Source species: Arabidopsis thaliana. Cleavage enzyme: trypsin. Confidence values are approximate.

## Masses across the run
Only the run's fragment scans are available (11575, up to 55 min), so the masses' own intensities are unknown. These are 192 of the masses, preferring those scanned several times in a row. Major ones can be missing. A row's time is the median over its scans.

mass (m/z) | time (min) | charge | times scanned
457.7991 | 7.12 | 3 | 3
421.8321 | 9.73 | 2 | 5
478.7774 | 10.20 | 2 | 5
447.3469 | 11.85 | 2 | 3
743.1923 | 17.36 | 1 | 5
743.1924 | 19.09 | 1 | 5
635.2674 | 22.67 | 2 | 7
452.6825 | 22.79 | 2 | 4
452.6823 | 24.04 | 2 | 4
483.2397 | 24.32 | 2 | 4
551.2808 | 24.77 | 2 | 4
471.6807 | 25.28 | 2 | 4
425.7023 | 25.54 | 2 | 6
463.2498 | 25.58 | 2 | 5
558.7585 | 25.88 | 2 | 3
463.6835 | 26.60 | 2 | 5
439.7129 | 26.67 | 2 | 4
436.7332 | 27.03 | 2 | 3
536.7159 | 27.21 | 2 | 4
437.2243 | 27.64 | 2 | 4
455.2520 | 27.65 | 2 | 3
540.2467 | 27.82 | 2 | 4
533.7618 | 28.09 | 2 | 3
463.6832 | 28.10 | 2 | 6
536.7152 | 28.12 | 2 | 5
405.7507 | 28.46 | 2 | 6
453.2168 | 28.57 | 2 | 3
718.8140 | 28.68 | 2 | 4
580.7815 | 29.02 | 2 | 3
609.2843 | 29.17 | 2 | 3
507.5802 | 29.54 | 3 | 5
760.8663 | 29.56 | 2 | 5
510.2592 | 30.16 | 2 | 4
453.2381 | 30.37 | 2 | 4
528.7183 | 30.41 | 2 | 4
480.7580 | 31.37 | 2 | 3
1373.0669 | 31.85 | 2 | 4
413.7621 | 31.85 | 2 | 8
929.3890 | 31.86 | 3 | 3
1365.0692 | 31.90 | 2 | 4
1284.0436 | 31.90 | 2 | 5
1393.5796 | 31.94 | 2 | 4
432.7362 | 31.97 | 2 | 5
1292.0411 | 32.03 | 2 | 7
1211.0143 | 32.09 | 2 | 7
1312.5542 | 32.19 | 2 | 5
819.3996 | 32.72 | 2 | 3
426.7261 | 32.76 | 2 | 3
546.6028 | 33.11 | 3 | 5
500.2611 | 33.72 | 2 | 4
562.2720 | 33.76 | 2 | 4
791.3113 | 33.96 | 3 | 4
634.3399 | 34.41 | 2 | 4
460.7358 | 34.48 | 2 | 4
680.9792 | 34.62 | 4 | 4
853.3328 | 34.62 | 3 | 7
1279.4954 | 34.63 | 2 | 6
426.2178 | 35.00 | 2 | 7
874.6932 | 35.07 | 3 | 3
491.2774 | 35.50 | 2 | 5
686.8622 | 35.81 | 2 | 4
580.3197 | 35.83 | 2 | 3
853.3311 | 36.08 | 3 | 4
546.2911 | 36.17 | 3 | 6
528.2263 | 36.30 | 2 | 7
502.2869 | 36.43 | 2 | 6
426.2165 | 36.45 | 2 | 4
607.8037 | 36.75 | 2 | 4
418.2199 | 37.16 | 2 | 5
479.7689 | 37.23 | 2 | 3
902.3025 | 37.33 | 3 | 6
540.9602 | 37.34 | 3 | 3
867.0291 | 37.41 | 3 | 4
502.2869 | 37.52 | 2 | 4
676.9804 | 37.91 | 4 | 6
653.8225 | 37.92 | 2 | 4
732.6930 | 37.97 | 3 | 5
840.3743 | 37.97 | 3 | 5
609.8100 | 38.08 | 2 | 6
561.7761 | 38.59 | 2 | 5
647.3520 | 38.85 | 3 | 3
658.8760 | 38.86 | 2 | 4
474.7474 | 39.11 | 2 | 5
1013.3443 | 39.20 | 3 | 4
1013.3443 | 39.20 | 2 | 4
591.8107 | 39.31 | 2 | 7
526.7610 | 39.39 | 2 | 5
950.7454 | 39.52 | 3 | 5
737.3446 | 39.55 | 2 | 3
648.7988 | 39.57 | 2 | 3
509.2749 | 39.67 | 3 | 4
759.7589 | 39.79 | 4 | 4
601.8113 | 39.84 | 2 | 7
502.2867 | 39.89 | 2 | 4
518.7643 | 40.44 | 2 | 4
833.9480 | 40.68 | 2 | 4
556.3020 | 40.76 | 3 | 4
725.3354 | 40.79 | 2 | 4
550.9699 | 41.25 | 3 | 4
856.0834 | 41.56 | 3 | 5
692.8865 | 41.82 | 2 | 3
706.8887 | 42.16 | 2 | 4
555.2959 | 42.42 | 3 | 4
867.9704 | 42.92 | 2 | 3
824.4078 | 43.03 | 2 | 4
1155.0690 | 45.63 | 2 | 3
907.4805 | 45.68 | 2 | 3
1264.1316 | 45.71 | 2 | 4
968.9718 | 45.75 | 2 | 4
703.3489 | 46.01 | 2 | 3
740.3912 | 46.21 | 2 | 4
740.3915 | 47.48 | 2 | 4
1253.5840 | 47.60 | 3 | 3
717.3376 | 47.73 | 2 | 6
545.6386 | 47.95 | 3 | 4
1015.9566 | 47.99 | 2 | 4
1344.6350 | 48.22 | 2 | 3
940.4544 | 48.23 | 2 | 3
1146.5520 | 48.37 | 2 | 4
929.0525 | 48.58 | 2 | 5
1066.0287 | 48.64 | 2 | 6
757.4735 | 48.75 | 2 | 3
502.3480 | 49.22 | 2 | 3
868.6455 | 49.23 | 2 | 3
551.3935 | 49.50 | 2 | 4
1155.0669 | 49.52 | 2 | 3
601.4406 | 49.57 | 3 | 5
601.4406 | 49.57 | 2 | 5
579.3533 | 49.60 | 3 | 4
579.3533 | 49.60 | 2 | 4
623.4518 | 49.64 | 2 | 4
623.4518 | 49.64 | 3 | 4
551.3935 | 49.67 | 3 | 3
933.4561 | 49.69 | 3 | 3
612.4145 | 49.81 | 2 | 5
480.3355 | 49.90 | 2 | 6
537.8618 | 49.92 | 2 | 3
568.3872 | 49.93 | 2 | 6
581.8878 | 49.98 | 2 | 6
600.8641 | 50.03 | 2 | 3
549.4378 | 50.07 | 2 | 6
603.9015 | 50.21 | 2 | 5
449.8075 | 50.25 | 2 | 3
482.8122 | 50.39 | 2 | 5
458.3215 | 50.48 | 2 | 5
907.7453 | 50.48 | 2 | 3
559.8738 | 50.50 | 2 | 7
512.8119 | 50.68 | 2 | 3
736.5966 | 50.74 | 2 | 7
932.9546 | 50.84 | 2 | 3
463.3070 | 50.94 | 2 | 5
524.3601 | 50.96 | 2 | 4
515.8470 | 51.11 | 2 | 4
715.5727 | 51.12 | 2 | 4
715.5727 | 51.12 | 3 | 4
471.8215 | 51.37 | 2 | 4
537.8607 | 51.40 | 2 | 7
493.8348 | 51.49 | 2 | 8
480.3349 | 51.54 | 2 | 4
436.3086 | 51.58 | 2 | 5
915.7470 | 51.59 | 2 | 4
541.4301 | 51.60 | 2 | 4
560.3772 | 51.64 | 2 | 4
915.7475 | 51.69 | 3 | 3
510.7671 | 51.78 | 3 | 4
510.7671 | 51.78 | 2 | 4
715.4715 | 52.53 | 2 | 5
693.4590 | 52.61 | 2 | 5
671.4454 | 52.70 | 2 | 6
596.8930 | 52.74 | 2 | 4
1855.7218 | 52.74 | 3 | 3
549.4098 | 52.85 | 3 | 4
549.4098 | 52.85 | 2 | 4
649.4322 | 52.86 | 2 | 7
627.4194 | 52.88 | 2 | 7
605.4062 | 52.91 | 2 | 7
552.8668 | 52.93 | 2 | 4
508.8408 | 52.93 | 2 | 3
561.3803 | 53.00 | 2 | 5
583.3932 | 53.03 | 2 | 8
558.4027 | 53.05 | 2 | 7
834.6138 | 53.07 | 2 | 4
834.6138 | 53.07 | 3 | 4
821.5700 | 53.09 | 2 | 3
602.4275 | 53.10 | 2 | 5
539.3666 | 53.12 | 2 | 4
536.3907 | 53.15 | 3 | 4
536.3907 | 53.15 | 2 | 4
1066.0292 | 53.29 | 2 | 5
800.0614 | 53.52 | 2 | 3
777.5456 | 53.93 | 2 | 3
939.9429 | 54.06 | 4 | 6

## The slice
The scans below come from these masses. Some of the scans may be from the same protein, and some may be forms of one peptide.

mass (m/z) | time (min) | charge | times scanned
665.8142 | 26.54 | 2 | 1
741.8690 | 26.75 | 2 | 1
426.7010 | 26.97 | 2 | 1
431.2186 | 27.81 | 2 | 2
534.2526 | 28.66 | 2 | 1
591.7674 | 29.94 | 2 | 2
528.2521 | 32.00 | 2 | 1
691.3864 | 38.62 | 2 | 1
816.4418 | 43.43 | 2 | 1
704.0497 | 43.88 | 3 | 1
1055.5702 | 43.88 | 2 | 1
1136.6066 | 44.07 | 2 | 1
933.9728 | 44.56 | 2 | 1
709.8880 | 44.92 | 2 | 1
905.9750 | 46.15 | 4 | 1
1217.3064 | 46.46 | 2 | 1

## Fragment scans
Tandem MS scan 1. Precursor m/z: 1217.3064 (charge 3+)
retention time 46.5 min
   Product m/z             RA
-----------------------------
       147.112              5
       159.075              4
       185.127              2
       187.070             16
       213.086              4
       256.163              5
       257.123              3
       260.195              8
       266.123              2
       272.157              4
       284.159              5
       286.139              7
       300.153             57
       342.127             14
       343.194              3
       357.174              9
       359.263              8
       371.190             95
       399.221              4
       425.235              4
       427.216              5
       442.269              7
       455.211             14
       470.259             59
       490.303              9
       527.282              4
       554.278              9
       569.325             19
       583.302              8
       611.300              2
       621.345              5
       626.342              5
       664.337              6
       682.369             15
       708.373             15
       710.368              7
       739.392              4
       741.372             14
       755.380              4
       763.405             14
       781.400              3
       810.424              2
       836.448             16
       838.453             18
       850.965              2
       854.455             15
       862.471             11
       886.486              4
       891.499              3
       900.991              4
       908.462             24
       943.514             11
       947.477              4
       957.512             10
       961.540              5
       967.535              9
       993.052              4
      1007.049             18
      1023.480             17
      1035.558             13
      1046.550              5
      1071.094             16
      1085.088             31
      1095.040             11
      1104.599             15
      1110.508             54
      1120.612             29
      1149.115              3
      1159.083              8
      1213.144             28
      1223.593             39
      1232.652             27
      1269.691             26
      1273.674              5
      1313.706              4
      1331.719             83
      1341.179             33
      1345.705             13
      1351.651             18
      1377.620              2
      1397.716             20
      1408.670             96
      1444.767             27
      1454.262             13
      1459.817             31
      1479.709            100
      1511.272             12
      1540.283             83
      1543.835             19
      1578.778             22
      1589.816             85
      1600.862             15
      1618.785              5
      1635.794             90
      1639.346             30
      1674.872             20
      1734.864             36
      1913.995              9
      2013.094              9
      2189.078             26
Hits:
* DALAVVGDIIHQVKPDEIVGVAGQLSDAESMMVLK as its M+2 isotope - 0.99
Peaks accounted for: y1 +K (147.11), y2 +L (260.20), y3 +V (359.26), y4 +M (490.30), y5 +M (621.35), y6 +S (708.37), y8 +AE (908.46), y9 +D (1023.48), y10 +S (1110.51), y11 +L (1223.59), y12 +Q (1351.65), y13 +G (1408.67), y14 +A (1479.71), y15 +V (1578.78), y16 +G (1635.79), y17 +V (1734.86), y21 (2189.08), y21²⁺ (1095.04), y22²⁺ +K (1159.08), y25²⁺ +HQV (1341.18), y26²⁺ +I (1397.72), y27²⁺ +I (1454.26), y29²⁺ +GD (1540.28), y30²⁺ +V (1589.82), y31²⁺ +V (1639.35), y32²⁺ +A (1674.87), b2 +DA (187.07), b3 +L (300.15), b4 +A (371.19), b5 +V (470.26), b6 +V (569.33), b7 +G (626.34), b8 +D (741.37), b9 +I (854.46), b10 +I (967.54), b11 +H (1104.60), b12 +Q (1232.65), b13 +V (1331.72), b14 +K (1459.82), b16²⁺ +PD (836.45), b18²⁺ +EI (957.51), b19 +V (2013.09), b19²⁺ (1007.05), b20²⁺ +G (1035.56), b21²⁺ +V (1085.09), b22²⁺ +A (1120.61), b23²⁺ +G (1149.12), b24²⁺ +Q (1213.14), b25²⁺ +L (1269.69), y16-NH3 (1618.79), b13-H2O (1313.71), a2 (159.08), a3 (272.16), a4 (343.19), internal AL (185.13), internal PD (213.09), internal ALA (256.16), internal AGQ (257.12), internal HQ (266.12), internal GDI (286.14), internal PDE (342.13), internal GDII (399.22), internal PDEI (455.21), internal PDEIV (554.28), internal PDEIVG (611.30)

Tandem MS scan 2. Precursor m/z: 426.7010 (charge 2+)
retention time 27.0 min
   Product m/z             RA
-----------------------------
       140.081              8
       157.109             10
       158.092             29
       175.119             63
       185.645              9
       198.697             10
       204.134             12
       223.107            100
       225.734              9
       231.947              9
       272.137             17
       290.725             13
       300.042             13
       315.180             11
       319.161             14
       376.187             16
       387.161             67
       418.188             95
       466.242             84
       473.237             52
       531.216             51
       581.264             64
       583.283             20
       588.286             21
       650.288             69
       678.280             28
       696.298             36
Hits:
* RDDGSFR - 0.99
Peaks accounted for: y1 +R (175.12), y4 +GSF (466.24), y5 +D (581.26), y6 +D (696.30), b2 +RD (272.14), b3 +D (387.16), b5 +GS (531.22), b6 +F (678.28), y1-H2O (157.11), y1-NH3 (158.09), a6 (650.29), p-NH3²⁺ (418.19)

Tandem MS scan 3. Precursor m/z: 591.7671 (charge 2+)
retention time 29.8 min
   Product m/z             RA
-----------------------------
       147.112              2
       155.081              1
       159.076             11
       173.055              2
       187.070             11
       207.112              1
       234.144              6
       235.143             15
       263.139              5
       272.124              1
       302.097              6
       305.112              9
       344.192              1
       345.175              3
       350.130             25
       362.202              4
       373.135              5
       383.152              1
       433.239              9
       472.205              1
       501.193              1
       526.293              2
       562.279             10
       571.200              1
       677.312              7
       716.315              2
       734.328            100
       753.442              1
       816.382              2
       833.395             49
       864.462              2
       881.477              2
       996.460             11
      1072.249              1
Hits:
* DAYVGDEAQSK - 0.99
Peaks accounted for: y1 +K (147.11), y2 +S (234.14), y3 +Q (362.20), y4 +A (433.24), y5 +E (562.28), y6 +D (677.31), y7 +G (734.33), y8 +V (833.40), y9 +Y (996.46), b2 +DA (187.07), b3 +Y (350.13), y3-H2O (344.19), y3-NH3 (345.18), y7-H2O (716.32), a2 (159.08), internal GD (173.06), internal YV-CO (235.14), internal YV (263.14), internal VGD (272.12), internal GDE (302.10), internal GDEA (373.14)

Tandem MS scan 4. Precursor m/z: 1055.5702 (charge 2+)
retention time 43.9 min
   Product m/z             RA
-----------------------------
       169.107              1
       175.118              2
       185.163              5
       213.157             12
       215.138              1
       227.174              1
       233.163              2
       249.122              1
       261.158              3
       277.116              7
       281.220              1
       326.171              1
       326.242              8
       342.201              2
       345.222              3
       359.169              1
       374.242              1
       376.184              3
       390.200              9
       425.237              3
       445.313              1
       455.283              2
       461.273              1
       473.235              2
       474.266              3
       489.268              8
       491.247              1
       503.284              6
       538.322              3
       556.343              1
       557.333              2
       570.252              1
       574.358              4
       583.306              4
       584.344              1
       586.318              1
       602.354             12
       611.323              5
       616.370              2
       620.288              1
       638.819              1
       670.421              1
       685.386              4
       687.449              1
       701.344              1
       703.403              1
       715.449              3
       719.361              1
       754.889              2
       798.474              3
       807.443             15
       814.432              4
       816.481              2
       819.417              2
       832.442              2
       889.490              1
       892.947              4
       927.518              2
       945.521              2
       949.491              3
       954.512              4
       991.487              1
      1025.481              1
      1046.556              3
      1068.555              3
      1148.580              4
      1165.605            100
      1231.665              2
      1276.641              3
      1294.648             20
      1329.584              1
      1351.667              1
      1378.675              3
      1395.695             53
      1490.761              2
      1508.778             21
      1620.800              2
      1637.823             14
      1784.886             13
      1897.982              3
Hits:
* VLIFEITEPNFPVHEAVR - 0.99
Peaks accounted for: y1 +R (175.12), y3 +AV (345.22), y4 +E (474.27), y5 +H (611.32), y7 +PV (807.44), y8 +F (954.51), y9 +N (1068.56), y10 +P (1165.61), y10²⁺ (583.31), y11 +E (1294.65), y12 +T (1395.70), y13 +I (1508.78), y13²⁺ (754.89), y14 +E (1637.82), y14²⁺ (819.42), y15 +F (1784.89), y15²⁺ (892.95), y16 +I (1897.98), y16²⁺ (949.49), b2 +VL (213.16), b3 +I (326.24), b5 +FE (602.35), b7 +IT (816.48), b8 +E (945.52), y10-NH3 (1148.58), y11-H2O (1276.64), y11-H2O²⁺ (638.82), y12-NH3 (1378.68), y13-H2O (1490.76), y14-NH3 (1620.80), b5-H2O (584.34), b7-H2O (798.47), b8-H2O (927.52), a2 (185.16), a5 (574.36), p-H2O²⁺ (1046.56), internal IT (215.14), internal LI (227.17), internal IF-CO (233.16), internal FE-CO (249.12), internal IF (261.16), internal FE (277.12), internal PNF (359.17), internal LIF (374.24), internal IFE (390.20), internal FEIT (491.25), internal LIFE (503.28)

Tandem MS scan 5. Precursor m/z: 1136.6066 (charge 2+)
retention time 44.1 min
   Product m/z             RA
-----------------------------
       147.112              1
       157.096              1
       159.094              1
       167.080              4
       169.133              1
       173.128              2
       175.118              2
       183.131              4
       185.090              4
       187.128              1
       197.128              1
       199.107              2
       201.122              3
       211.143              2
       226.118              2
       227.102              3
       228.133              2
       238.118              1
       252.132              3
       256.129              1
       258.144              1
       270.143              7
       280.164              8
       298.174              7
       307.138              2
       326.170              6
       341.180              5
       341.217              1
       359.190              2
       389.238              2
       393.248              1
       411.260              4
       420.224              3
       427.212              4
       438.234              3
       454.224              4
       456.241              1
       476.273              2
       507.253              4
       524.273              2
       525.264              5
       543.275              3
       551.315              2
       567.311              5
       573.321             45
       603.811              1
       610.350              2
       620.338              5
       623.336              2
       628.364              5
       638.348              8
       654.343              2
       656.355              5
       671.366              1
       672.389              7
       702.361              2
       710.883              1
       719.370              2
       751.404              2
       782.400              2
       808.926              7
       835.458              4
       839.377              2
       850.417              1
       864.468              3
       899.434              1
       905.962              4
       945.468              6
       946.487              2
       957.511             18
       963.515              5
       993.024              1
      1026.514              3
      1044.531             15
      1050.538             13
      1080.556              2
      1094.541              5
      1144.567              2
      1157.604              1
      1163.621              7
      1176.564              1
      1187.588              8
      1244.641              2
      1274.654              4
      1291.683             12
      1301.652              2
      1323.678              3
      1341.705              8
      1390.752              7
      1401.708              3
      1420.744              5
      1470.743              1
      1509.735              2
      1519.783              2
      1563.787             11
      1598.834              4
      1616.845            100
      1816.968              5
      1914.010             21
Hits:
* LSSAPSLPEVQLSQYVPSLEK - 0.99
Peaks accounted for: y1 +K (147.11), y3 +LE (389.24), y4 +S (476.27), y5 +P (573.32), y6 +V (672.39), y7 +Y (835.46), y8 +Q (963.52), y9 +S (1050.54), y10 +L (1163.62), y11 +Q (1291.68), y12 +V (1390.75), y13 +E (1519.78), y14 +P (1616.85), y14²⁺ (808.93), y16 +SL (1816.97), y17 +P (1914.01), y17²⁺ (957.51), y18²⁺ +A (993.02), b2 +LS (201.12), b4 +SA (359.19), b5 +P (456.24), b6 +S (543.28), b7 +L (656.36), y2-H2O (258.14), y8-NH3 (946.49), y11-NH3 (1274.65), y14-H2O (1598.83), b3-H2O (270.14), b4-H2O (341.18), b5-H2O (438.23), b6-H2O (525.26), b7-H2O (638.35), a2 (173.13), a7 (628.36), internal PS-CO (157.10), internal PS-H2O (167.08), internal VP-CO (169.13), internal PS (185.09), internal VP (197.13), internal PE-CO (199.11), internal LP (211.14), internal PE (227.10), internal VQ (228.13), internal SAP-H2O (238.12), internal SAP (256.13), internal PSL-H2O (280.16), internal PSL (298.17), internal PEV (326.17), internal VQL (341.22), internal PEVQ (454.22), internal PEVQL (567.31), internal PSLPEV (623.34), internal PEVQLS (654.34)

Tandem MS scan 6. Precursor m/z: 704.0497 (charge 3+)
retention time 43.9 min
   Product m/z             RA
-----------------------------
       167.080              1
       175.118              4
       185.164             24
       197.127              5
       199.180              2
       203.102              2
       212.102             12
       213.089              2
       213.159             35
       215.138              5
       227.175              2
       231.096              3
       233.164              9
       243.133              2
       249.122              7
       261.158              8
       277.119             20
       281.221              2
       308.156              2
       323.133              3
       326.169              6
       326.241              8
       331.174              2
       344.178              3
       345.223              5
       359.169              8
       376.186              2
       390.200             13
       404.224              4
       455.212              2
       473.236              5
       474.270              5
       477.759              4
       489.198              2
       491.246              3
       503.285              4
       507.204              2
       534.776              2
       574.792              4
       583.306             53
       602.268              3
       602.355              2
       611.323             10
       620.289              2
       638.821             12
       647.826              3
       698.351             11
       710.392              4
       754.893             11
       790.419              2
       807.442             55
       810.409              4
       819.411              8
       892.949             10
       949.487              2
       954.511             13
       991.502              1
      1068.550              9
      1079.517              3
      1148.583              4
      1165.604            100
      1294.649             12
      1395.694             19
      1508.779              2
Same neutral mass as scan 4, in a different charge state and at about the same time. The peaks in common include scan 4's y10²⁺, y11, y12, y13, y13²⁺, y14²⁺, y15²⁺ and y16²⁺.
Hits:
* VLIFEITEPNFPVHEAVR - 0.99
Peaks accounted for: y1 +R (175.12), y3 +AV (345.22), y4 +E (474.27), y5 +H (611.32), y6 +V (710.39), y7 +P (807.44), y7²⁺ (404.22), y8 +F (954.51), y8²⁺ (477.76), y9 +N (1068.55), y9²⁺ (534.78), y10 +P (1165.60), y10²⁺ (583.31), y11 +E (1294.65), y11²⁺ (647.83), y12 +T (1395.69), y12²⁺ (698.35), y13 +I (1508.78), y13²⁺ (754.89), y14²⁺ +E (819.41), y15²⁺ +F (892.95), y16²⁺ +I (949.49), b2 +VL (213.16), b3 +I (326.24), b5 +FE (602.36), y7-NH3 (790.42), y10-NH3 (1148.58), y10-NH3²⁺ (574.79), y11-H2O²⁺ (638.82), y14-H2O²⁺ (810.41), a2 (185.16), internal PV (197.13), internal LI-CO (199.18), internal TE-CO (203.10), internal PN (212.10), internal IT (215.14), internal LI (227.18), internal TE (231.10), internal IF-CO (233.16), internal EI (243.13), internal FE-CO (249.12), internal IF (261.16), internal FE (277.12), internal EIT-H2O (326.17), internal EIT (344.18), internal PNF (359.17), internal IFE (390.20), internal FEIT (491.25), internal LIFE (503.29)

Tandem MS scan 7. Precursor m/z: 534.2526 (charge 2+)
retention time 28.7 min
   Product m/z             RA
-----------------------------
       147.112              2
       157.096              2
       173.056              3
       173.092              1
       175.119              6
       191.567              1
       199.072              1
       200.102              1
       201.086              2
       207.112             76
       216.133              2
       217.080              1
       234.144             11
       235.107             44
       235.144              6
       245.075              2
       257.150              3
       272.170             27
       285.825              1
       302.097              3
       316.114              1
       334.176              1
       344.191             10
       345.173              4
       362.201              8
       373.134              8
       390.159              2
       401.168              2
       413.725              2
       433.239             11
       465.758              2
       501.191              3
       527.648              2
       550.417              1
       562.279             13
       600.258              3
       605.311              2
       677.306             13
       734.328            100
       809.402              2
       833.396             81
Against scan 3, the neutral mass is about 115.03 Da lighter. Recurring here: scan 3's y1, y2, y3, y4, y5, y6, y7 and y8. Shifted by that mass: scan 3's b3 to 235.11 (b2 here).
Hits:
* AYVGDEAQSK - 0.99
Peaks accounted for: y1 +K (147.11), y2 +S (234.14), y3 +Q (362.20), y4 +A (433.24), y5 +E (562.28), y6 +D (677.31), y7 +G (734.33), y8 +V (833.40), b2 +AY (235.11), b3 +V (334.18), y2-H2O (216.13), y3-H2O (344.19), y3-NH3 (345.17), a2 (207.11), internal VG (157.10), internal GD (173.06), internal EA-CO (173.09), internal AQ (200.10), internal EA (201.09), internal DE-CO (217.08), internal DE (245.08), internal GDE (302.10), internal DEA (316.11), internal GDEA (373.13), internal VGDE (401.17)

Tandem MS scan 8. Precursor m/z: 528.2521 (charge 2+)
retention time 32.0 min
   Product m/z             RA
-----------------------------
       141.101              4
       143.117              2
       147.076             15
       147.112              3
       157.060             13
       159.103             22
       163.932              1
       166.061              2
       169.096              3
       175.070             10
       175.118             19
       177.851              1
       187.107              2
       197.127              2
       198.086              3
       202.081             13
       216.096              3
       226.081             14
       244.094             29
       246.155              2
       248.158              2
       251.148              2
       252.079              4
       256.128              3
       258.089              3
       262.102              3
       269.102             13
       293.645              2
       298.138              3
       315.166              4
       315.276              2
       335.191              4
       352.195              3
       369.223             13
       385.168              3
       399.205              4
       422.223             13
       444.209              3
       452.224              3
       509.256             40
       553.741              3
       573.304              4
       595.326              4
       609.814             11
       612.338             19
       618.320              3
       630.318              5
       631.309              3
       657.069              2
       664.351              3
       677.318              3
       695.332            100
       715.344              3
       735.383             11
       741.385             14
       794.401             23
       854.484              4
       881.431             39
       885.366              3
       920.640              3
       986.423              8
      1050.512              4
Hits:
* SSSVWSSSTK - 0.99
Peaks accounted for: y1 +K (147.11), y2 +T (248.16), y3 +S (335.19), y4 +S (422.22), y5 +S (509.26), y6 +W (695.33), y7 +V (794.40), y8 +S (881.43), b2 +SS (175.07), b3 +S (262.10), y6-H2O (677.32), b2-H2O (157.06), b3-H2O (244.09), a2 (147.08), internal SV-H2O (169.10), internal SV (187.11)

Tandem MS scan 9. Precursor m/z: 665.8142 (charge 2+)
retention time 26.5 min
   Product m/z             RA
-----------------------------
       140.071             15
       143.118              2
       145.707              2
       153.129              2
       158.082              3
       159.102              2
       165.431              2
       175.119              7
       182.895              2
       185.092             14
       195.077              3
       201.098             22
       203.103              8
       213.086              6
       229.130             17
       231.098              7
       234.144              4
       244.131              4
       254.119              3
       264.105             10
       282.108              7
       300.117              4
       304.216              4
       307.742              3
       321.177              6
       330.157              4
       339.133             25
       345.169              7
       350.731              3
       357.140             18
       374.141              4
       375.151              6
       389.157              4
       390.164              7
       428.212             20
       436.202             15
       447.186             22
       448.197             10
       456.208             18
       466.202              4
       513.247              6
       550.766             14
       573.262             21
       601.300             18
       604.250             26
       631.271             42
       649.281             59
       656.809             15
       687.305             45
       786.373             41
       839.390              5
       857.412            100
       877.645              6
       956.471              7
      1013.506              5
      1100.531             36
Hits:
* ETSGVAVNHDSSK - 0.99
Peaks accounted for: y2 +SK (234.14), y3 +S (321.18), y4 +D (436.20), y5 +H (573.26), y6 +N (687.31), y7 +V (786.37), y8 +A (857.41), y9 +V (956.47), y10 +G (1013.51), y11 +S (1100.53), y11²⁺ (550.77), y12²⁺ +T (601.30), b2 +ET (231.10), b4 +SG (375.15), b2-H2O (213.09), b3-H2O (300.12), b4-H2O (357.14), b5-H2O (456.21), a2 (203.10), p-H2O²⁺ (656.81), internal SGV (244.13), internal VNHD (466.20)

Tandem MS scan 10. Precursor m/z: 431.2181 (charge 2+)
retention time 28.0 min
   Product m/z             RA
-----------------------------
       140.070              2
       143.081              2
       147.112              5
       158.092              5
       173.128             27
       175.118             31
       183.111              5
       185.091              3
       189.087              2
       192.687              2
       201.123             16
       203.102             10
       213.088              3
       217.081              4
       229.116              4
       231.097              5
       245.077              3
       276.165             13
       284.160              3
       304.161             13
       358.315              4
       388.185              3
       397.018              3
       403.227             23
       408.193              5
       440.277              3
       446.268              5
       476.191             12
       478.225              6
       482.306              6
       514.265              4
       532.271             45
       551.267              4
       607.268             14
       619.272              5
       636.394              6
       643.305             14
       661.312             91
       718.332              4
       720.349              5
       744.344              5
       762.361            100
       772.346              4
Hits:
* VTEEVER - 0.99
Peaks accounted for: y1 +R (175.12), y2 +E (304.16), y3 +V (403.23), y4 +E (532.27), y5 +E (661.31), y6 +T (762.36), b2 +VT (201.12), y1-NH3 (158.09), y4-H2O (514.27), y5-H2O (643.31), y6-H2O (744.34), b2-H2O (183.11), a2 (173.13), internal TE-CO (203.10), internal TE-H2O (213.09), internal EV (229.12), internal TE (231.10)

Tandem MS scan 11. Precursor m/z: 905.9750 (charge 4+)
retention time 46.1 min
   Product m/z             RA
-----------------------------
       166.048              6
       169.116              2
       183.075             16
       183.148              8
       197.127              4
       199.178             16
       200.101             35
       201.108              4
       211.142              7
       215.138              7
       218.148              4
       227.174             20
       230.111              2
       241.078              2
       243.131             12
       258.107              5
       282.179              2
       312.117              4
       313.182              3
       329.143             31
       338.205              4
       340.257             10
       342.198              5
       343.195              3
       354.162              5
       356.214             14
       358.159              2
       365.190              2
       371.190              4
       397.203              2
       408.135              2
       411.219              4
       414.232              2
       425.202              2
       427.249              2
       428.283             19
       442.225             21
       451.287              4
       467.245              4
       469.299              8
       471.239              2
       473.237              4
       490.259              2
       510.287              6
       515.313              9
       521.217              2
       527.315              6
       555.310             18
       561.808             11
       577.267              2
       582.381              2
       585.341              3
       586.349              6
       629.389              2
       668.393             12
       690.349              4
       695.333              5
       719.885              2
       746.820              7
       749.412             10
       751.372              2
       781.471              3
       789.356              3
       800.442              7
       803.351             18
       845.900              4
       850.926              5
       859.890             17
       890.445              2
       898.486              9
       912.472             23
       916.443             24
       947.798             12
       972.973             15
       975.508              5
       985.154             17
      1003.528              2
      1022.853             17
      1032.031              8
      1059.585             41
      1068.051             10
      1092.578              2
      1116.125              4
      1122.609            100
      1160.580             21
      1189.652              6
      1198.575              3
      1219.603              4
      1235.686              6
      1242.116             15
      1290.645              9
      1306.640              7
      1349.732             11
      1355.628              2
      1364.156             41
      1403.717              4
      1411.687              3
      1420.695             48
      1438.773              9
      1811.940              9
Hits:
* AQELLLILDEYWANHPDLHNIPIYYASPLAK - 0.99
Peaks accounted for: y2 +AK (218.15), y4 +PL (428.28), y5 +S (515.31), y6 +A (586.35), y7 +Y (749.41), y8 +Y (912.47), y10 +PI (1122.61), y10²⁺ (561.81), y11 +I (1235.69), y12 +N (1349.73), y14²⁺ +LH (800.44), y16 +PD (1811.94), y18²⁺ +NH (1032.03), y20²⁺ +WA (1160.58), y21²⁺ +Y (1242.12), y22²⁺ +E (1306.64), y23²⁺ +D (1364.16), y24²⁺ +L (1420.70), y25³⁺ +I (985.15), y26³⁺ +L (1022.85), b2 +AQ (200.10), b3 +E (329.14), b4 +L (442.23), b5 +L (555.31), b6 +L (668.39), b7 +I (781.47), y23-NH3²⁺ (1355.63), y24-H2O²⁺ (1411.69), b2-NH3 (183.08), b3-NH3 (312.12), b4-NH3 (425.20), a4 (414.23), a5 (527.32), internal IP-CO (183.15), internal LL-CO (199.18), internal IP (211.14), internal EL-CO (215.14), internal LL (227.17), internal QE-CO (230.11), internal EL (243.13), internal QE (258.11), internal PLA (282.18), internal ELL-H2O (338.21), internal LLL (340.26), internal ILD (342.20), internal ELL (356.21), internal LDE (358.16), internal LHN (365.19), internal QEL (371.19), internal DEY (408.14), internal ELLL (469.30), internal ILDE (471.24), internal LDEY (521.22), internal PDLHN (577.27), internal PDLHNI (690.35), internal PIYYAS (695.33)

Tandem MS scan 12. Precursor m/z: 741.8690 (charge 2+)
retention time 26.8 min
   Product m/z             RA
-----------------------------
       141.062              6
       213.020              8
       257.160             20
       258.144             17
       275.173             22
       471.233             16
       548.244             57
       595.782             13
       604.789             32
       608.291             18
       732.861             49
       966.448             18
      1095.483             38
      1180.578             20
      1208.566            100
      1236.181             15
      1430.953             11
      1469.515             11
Hits:
* REGQHTQEELQK - 0.90
Peaks accounted for: y2 +QK (275.17), b4 (471.23), b5 +H (608.29), b8 +TQE (966.45), b9 +E (1095.48), b9²⁺ (548.24), b10 +L (1208.57), b10²⁺ (604.79), y2-H2O (257.16), y2-NH3 (258.14), b10-H2O²⁺ (595.78), a10 (1180.58), p-H2O²⁺ (732.86)

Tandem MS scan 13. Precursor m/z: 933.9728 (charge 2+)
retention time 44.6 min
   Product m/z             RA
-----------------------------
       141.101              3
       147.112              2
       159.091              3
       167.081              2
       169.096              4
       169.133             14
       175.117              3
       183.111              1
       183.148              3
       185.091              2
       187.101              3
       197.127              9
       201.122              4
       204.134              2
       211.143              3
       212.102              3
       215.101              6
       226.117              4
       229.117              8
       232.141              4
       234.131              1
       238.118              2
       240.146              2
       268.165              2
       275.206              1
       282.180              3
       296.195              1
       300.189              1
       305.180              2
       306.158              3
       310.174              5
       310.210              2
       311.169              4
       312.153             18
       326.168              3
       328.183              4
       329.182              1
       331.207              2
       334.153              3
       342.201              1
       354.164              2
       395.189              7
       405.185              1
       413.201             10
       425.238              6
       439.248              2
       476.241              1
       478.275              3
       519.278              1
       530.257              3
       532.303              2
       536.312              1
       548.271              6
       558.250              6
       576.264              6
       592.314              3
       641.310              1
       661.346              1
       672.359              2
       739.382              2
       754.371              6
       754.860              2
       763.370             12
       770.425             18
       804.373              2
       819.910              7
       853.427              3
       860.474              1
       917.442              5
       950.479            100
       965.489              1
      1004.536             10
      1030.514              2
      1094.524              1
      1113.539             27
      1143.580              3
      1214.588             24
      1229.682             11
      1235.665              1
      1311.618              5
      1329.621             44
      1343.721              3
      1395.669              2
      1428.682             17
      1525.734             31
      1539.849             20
Hits:
* LDLPVDTYPNFNFVGR - 0.99
Peaks accounted for: y1 +R (175.12), y2 +G (232.14), y3 +V (331.21), y4 +F (478.28), y5 +N (592.31), y6 +F (739.38), y7 +N (853.43), y8 +P (950.48), y9 +Y (1113.54), y10 +T (1214.59), y11 +D (1329.62), y12 +V (1428.68), y13 +P (1525.73), y13²⁺ (763.37), y14²⁺ +L (819.91), b2 +LD (229.12), b3 +L (342.20), b4 +P (439.25), y13-H2O²⁺ (754.37), y13-NH3²⁺ (754.86), a2 (201.12), internal PV-CO (169.13), internal LP-CO (183.15), internal PV (197.13), internal LP (211.14), internal PN (212.10), internal VD (215.10), internal LPV (310.21), internal PVD (312.15), internal DLP (326.17), internal PVDT (413.20), internal DLPV (425.24), internal PVDTY (576.26)

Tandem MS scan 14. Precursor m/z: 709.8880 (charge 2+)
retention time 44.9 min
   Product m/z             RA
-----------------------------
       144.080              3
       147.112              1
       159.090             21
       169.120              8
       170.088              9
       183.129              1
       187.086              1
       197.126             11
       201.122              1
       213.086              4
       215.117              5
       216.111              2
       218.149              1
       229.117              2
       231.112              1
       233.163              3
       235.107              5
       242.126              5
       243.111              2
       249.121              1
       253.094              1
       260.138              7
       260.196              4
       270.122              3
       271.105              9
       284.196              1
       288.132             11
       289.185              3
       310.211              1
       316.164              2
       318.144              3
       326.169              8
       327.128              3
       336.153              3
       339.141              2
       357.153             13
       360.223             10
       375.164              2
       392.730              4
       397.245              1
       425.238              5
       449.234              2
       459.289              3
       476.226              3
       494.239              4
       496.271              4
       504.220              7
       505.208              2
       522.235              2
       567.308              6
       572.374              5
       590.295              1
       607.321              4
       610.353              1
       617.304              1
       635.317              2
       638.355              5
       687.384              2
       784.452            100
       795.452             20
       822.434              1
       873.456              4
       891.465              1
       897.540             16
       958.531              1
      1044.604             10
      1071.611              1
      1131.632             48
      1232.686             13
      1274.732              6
Hits:
* WTSFIPDLVAAAK - 0.99
Peaks accounted for: y1 +K (147.11), y2 +A (218.15), y3 +A (289.19), y4 +A (360.22), y5 +V (459.29), y6 +L (572.37), y8 +PD (784.45), y8²⁺ (392.73), y9 +I (897.54), y10 +F (1044.60), y11 +S (1131.63), y12 +T (1232.69), b2 +WT (288.13), b3 +S (375.16), b4 +F (522.24), b5 +I (635.32), y2-NH3 (201.12), b2-H2O (270.12), b3-H2O (357.15), b4-H2O (504.22), b5-H2O (617.30), a2 (260.14), a4 (494.24), a5 (607.32), internal PD (213.09), internal DL (229.12), internal SF (235.11), internal LVA (284.20), internal TSF-H2O (318.14), internal IPD (326.17), internal TSF (336.15), internal PDLV (425.24), internal TSFI (449.23), internal PDLVA (496.27), internal PDLVAA (567.31), imm. W (159.09)

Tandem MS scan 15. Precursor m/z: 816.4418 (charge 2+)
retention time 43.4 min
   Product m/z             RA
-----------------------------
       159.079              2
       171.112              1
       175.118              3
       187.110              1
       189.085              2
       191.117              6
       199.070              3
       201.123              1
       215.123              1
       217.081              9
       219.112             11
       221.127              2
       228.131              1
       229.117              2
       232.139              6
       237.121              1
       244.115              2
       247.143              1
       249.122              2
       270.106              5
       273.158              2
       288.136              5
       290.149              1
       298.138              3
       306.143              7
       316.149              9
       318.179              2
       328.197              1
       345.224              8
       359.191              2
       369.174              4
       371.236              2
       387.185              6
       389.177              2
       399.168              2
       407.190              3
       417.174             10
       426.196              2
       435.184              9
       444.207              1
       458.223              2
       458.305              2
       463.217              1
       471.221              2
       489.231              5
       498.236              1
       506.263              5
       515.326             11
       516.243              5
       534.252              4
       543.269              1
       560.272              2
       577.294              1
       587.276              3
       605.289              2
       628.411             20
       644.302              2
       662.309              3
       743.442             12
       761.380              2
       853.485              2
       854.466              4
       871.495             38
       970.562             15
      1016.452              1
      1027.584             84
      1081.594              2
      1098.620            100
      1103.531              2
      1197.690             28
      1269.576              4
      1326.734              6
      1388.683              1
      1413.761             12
Hits:
* FASEVAGVQDLGILGR - 0.99
Peaks accounted for: y1 +R (175.12), y2 +G (232.14), y3 +L (345.22), y4 +I (458.31), y5 +G (515.33), y6 +L (628.41), y7 +D (743.44), y8 +Q (871.50), y9 +V (970.56), y10 +G (1027.58), y11 +A (1098.62), y12 +V (1197.69), y13 +E (1326.73), y14 +S (1413.76), b2 +FA (219.11), b3 +S (306.14), b4 +E (435.18), b5 +V (534.25), b6 +A (605.29), b7 +G (662.31), b8 +V (761.38), y3-NH3 (328.20), y8-H2O (853.49), y8-NH3 (854.47), y11-NH3 (1081.59), b3-H2O (288.14), b4-H2O (417.17), b5-H2O (516.24), b6-H2O (587.28), b7-H2O (644.30), a2 (191.12), a4 (407.19), a6 (577.29), internal VA (171.11), internal SE-CO (189.09), internal SE-H2O (199.07), internal EV-CO (201.12), internal SE (217.08), internal VQ (228.13), internal EV (229.12), internal SEV-H2O (298.14), internal SEV (316.15), internal ASEV (387.19)

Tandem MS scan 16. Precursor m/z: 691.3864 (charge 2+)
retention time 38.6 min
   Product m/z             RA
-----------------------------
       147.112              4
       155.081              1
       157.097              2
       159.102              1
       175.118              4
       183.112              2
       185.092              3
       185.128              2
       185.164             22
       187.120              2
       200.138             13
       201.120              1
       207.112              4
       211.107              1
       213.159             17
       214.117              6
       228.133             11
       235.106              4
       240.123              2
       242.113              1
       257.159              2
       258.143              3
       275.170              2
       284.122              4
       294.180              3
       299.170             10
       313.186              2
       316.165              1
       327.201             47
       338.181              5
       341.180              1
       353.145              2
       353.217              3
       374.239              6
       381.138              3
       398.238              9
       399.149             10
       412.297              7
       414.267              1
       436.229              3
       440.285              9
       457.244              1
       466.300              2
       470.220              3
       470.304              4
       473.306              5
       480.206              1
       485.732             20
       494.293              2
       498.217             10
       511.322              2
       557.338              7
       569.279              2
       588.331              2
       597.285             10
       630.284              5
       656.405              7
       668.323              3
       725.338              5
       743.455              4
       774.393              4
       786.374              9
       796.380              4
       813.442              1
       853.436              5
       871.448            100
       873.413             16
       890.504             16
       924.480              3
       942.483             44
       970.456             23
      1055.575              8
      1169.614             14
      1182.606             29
Hits:
* IVNIAPGEDVVQK - 0.99
Peaks accounted for: y1 +K (147.11), y2 +Q (275.17), y3 +V (374.24), y4 +V (473.31), y5 +D (588.33), y7 +GE (774.39), y8 +P (871.45), y8²⁺ (436.23), y9 +A (942.48), y10 +I (1055.58), y11 +N (1169.61), b2 +IV (213.16), b3 +N (327.20), b4 +I (440.29), b5 +A (511.32), y2-H2O (257.16), y2-NH3 (258.14), y8-H2O (853.44), y9-H2O (924.48), b5-NH3 (494.29), a2 (185.16), internal PG (155.08), internal IA (185.13), internal NI-CO (200.14), internal VN (214.12), internal NI (228.13), internal PGE (284.12), internal NIA (299.17), internal VNIA (398.24), internal PGED (399.15), internal PGEDV (498.22), internal PGEDVV (597.29)

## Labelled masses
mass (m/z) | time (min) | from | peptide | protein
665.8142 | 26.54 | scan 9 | ETSGVAVNHDSSK | RUK
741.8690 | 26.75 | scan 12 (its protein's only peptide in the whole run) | REGQHTQEELQK | Uncharacterized protein (Q8LD33) (rests on one peptide)
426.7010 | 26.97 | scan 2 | RDDGSFR | NUCL1
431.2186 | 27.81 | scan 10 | VTEEVER | NIR1
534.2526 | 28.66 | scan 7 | AYVGDEAQSK | ACT7 (or a close relative)
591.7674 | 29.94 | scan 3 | DAYVGDEAQSK | ACT7 (or a close relative)
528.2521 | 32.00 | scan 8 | SSSVWSSSTK | DRT111
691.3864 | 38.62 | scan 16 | IVNIAPGEDVVQK | AHL14
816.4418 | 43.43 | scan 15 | FASEVAGVQDLGILGR | EMB1467
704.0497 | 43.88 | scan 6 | VLIFEITEPNFPVHEAVR | DRT111
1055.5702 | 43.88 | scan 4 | VLIFEITEPNFPVHEAVR | DRT111
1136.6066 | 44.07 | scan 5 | LSSAPSLPEVQLSQYVPSLEK | TIF3A1
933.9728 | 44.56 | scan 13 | LDLPVDTYPNFNFVGR | At3g08620
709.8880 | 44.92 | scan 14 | WTSFIPDLVAAAK | XPO1
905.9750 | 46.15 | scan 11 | AQELLLILDEYWANHPDLHNIPIYYASPLAK | CPSF73-I
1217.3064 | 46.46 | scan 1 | DALAVVGDIIHQVKPDEIVGVAGQLSDAESMMVLK as its M+2 isotope | EMB1467

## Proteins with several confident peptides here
- Scans 1 and 15: 2 peptides of NADH dehydrogenase [ubiquinone] iron-sulfur protein 1, mitochondrial (EMB1467, Q9FGI6). These scans cover residues 227-242 and 363-397 of its 748 residues.
- Scans 3 and 7: 2 peptides of Actin-7 (ACT7, P53492). These scans cover residues 53-63 of its 377 residues. Each could also come from a close relative.
- Scans 4, 6 and 8: 2 peptides of DNA-damage-repair/toleration protein 111 (DRT111, P42698). These scans cover residues 22-31 and 317-334 of its 387 residues.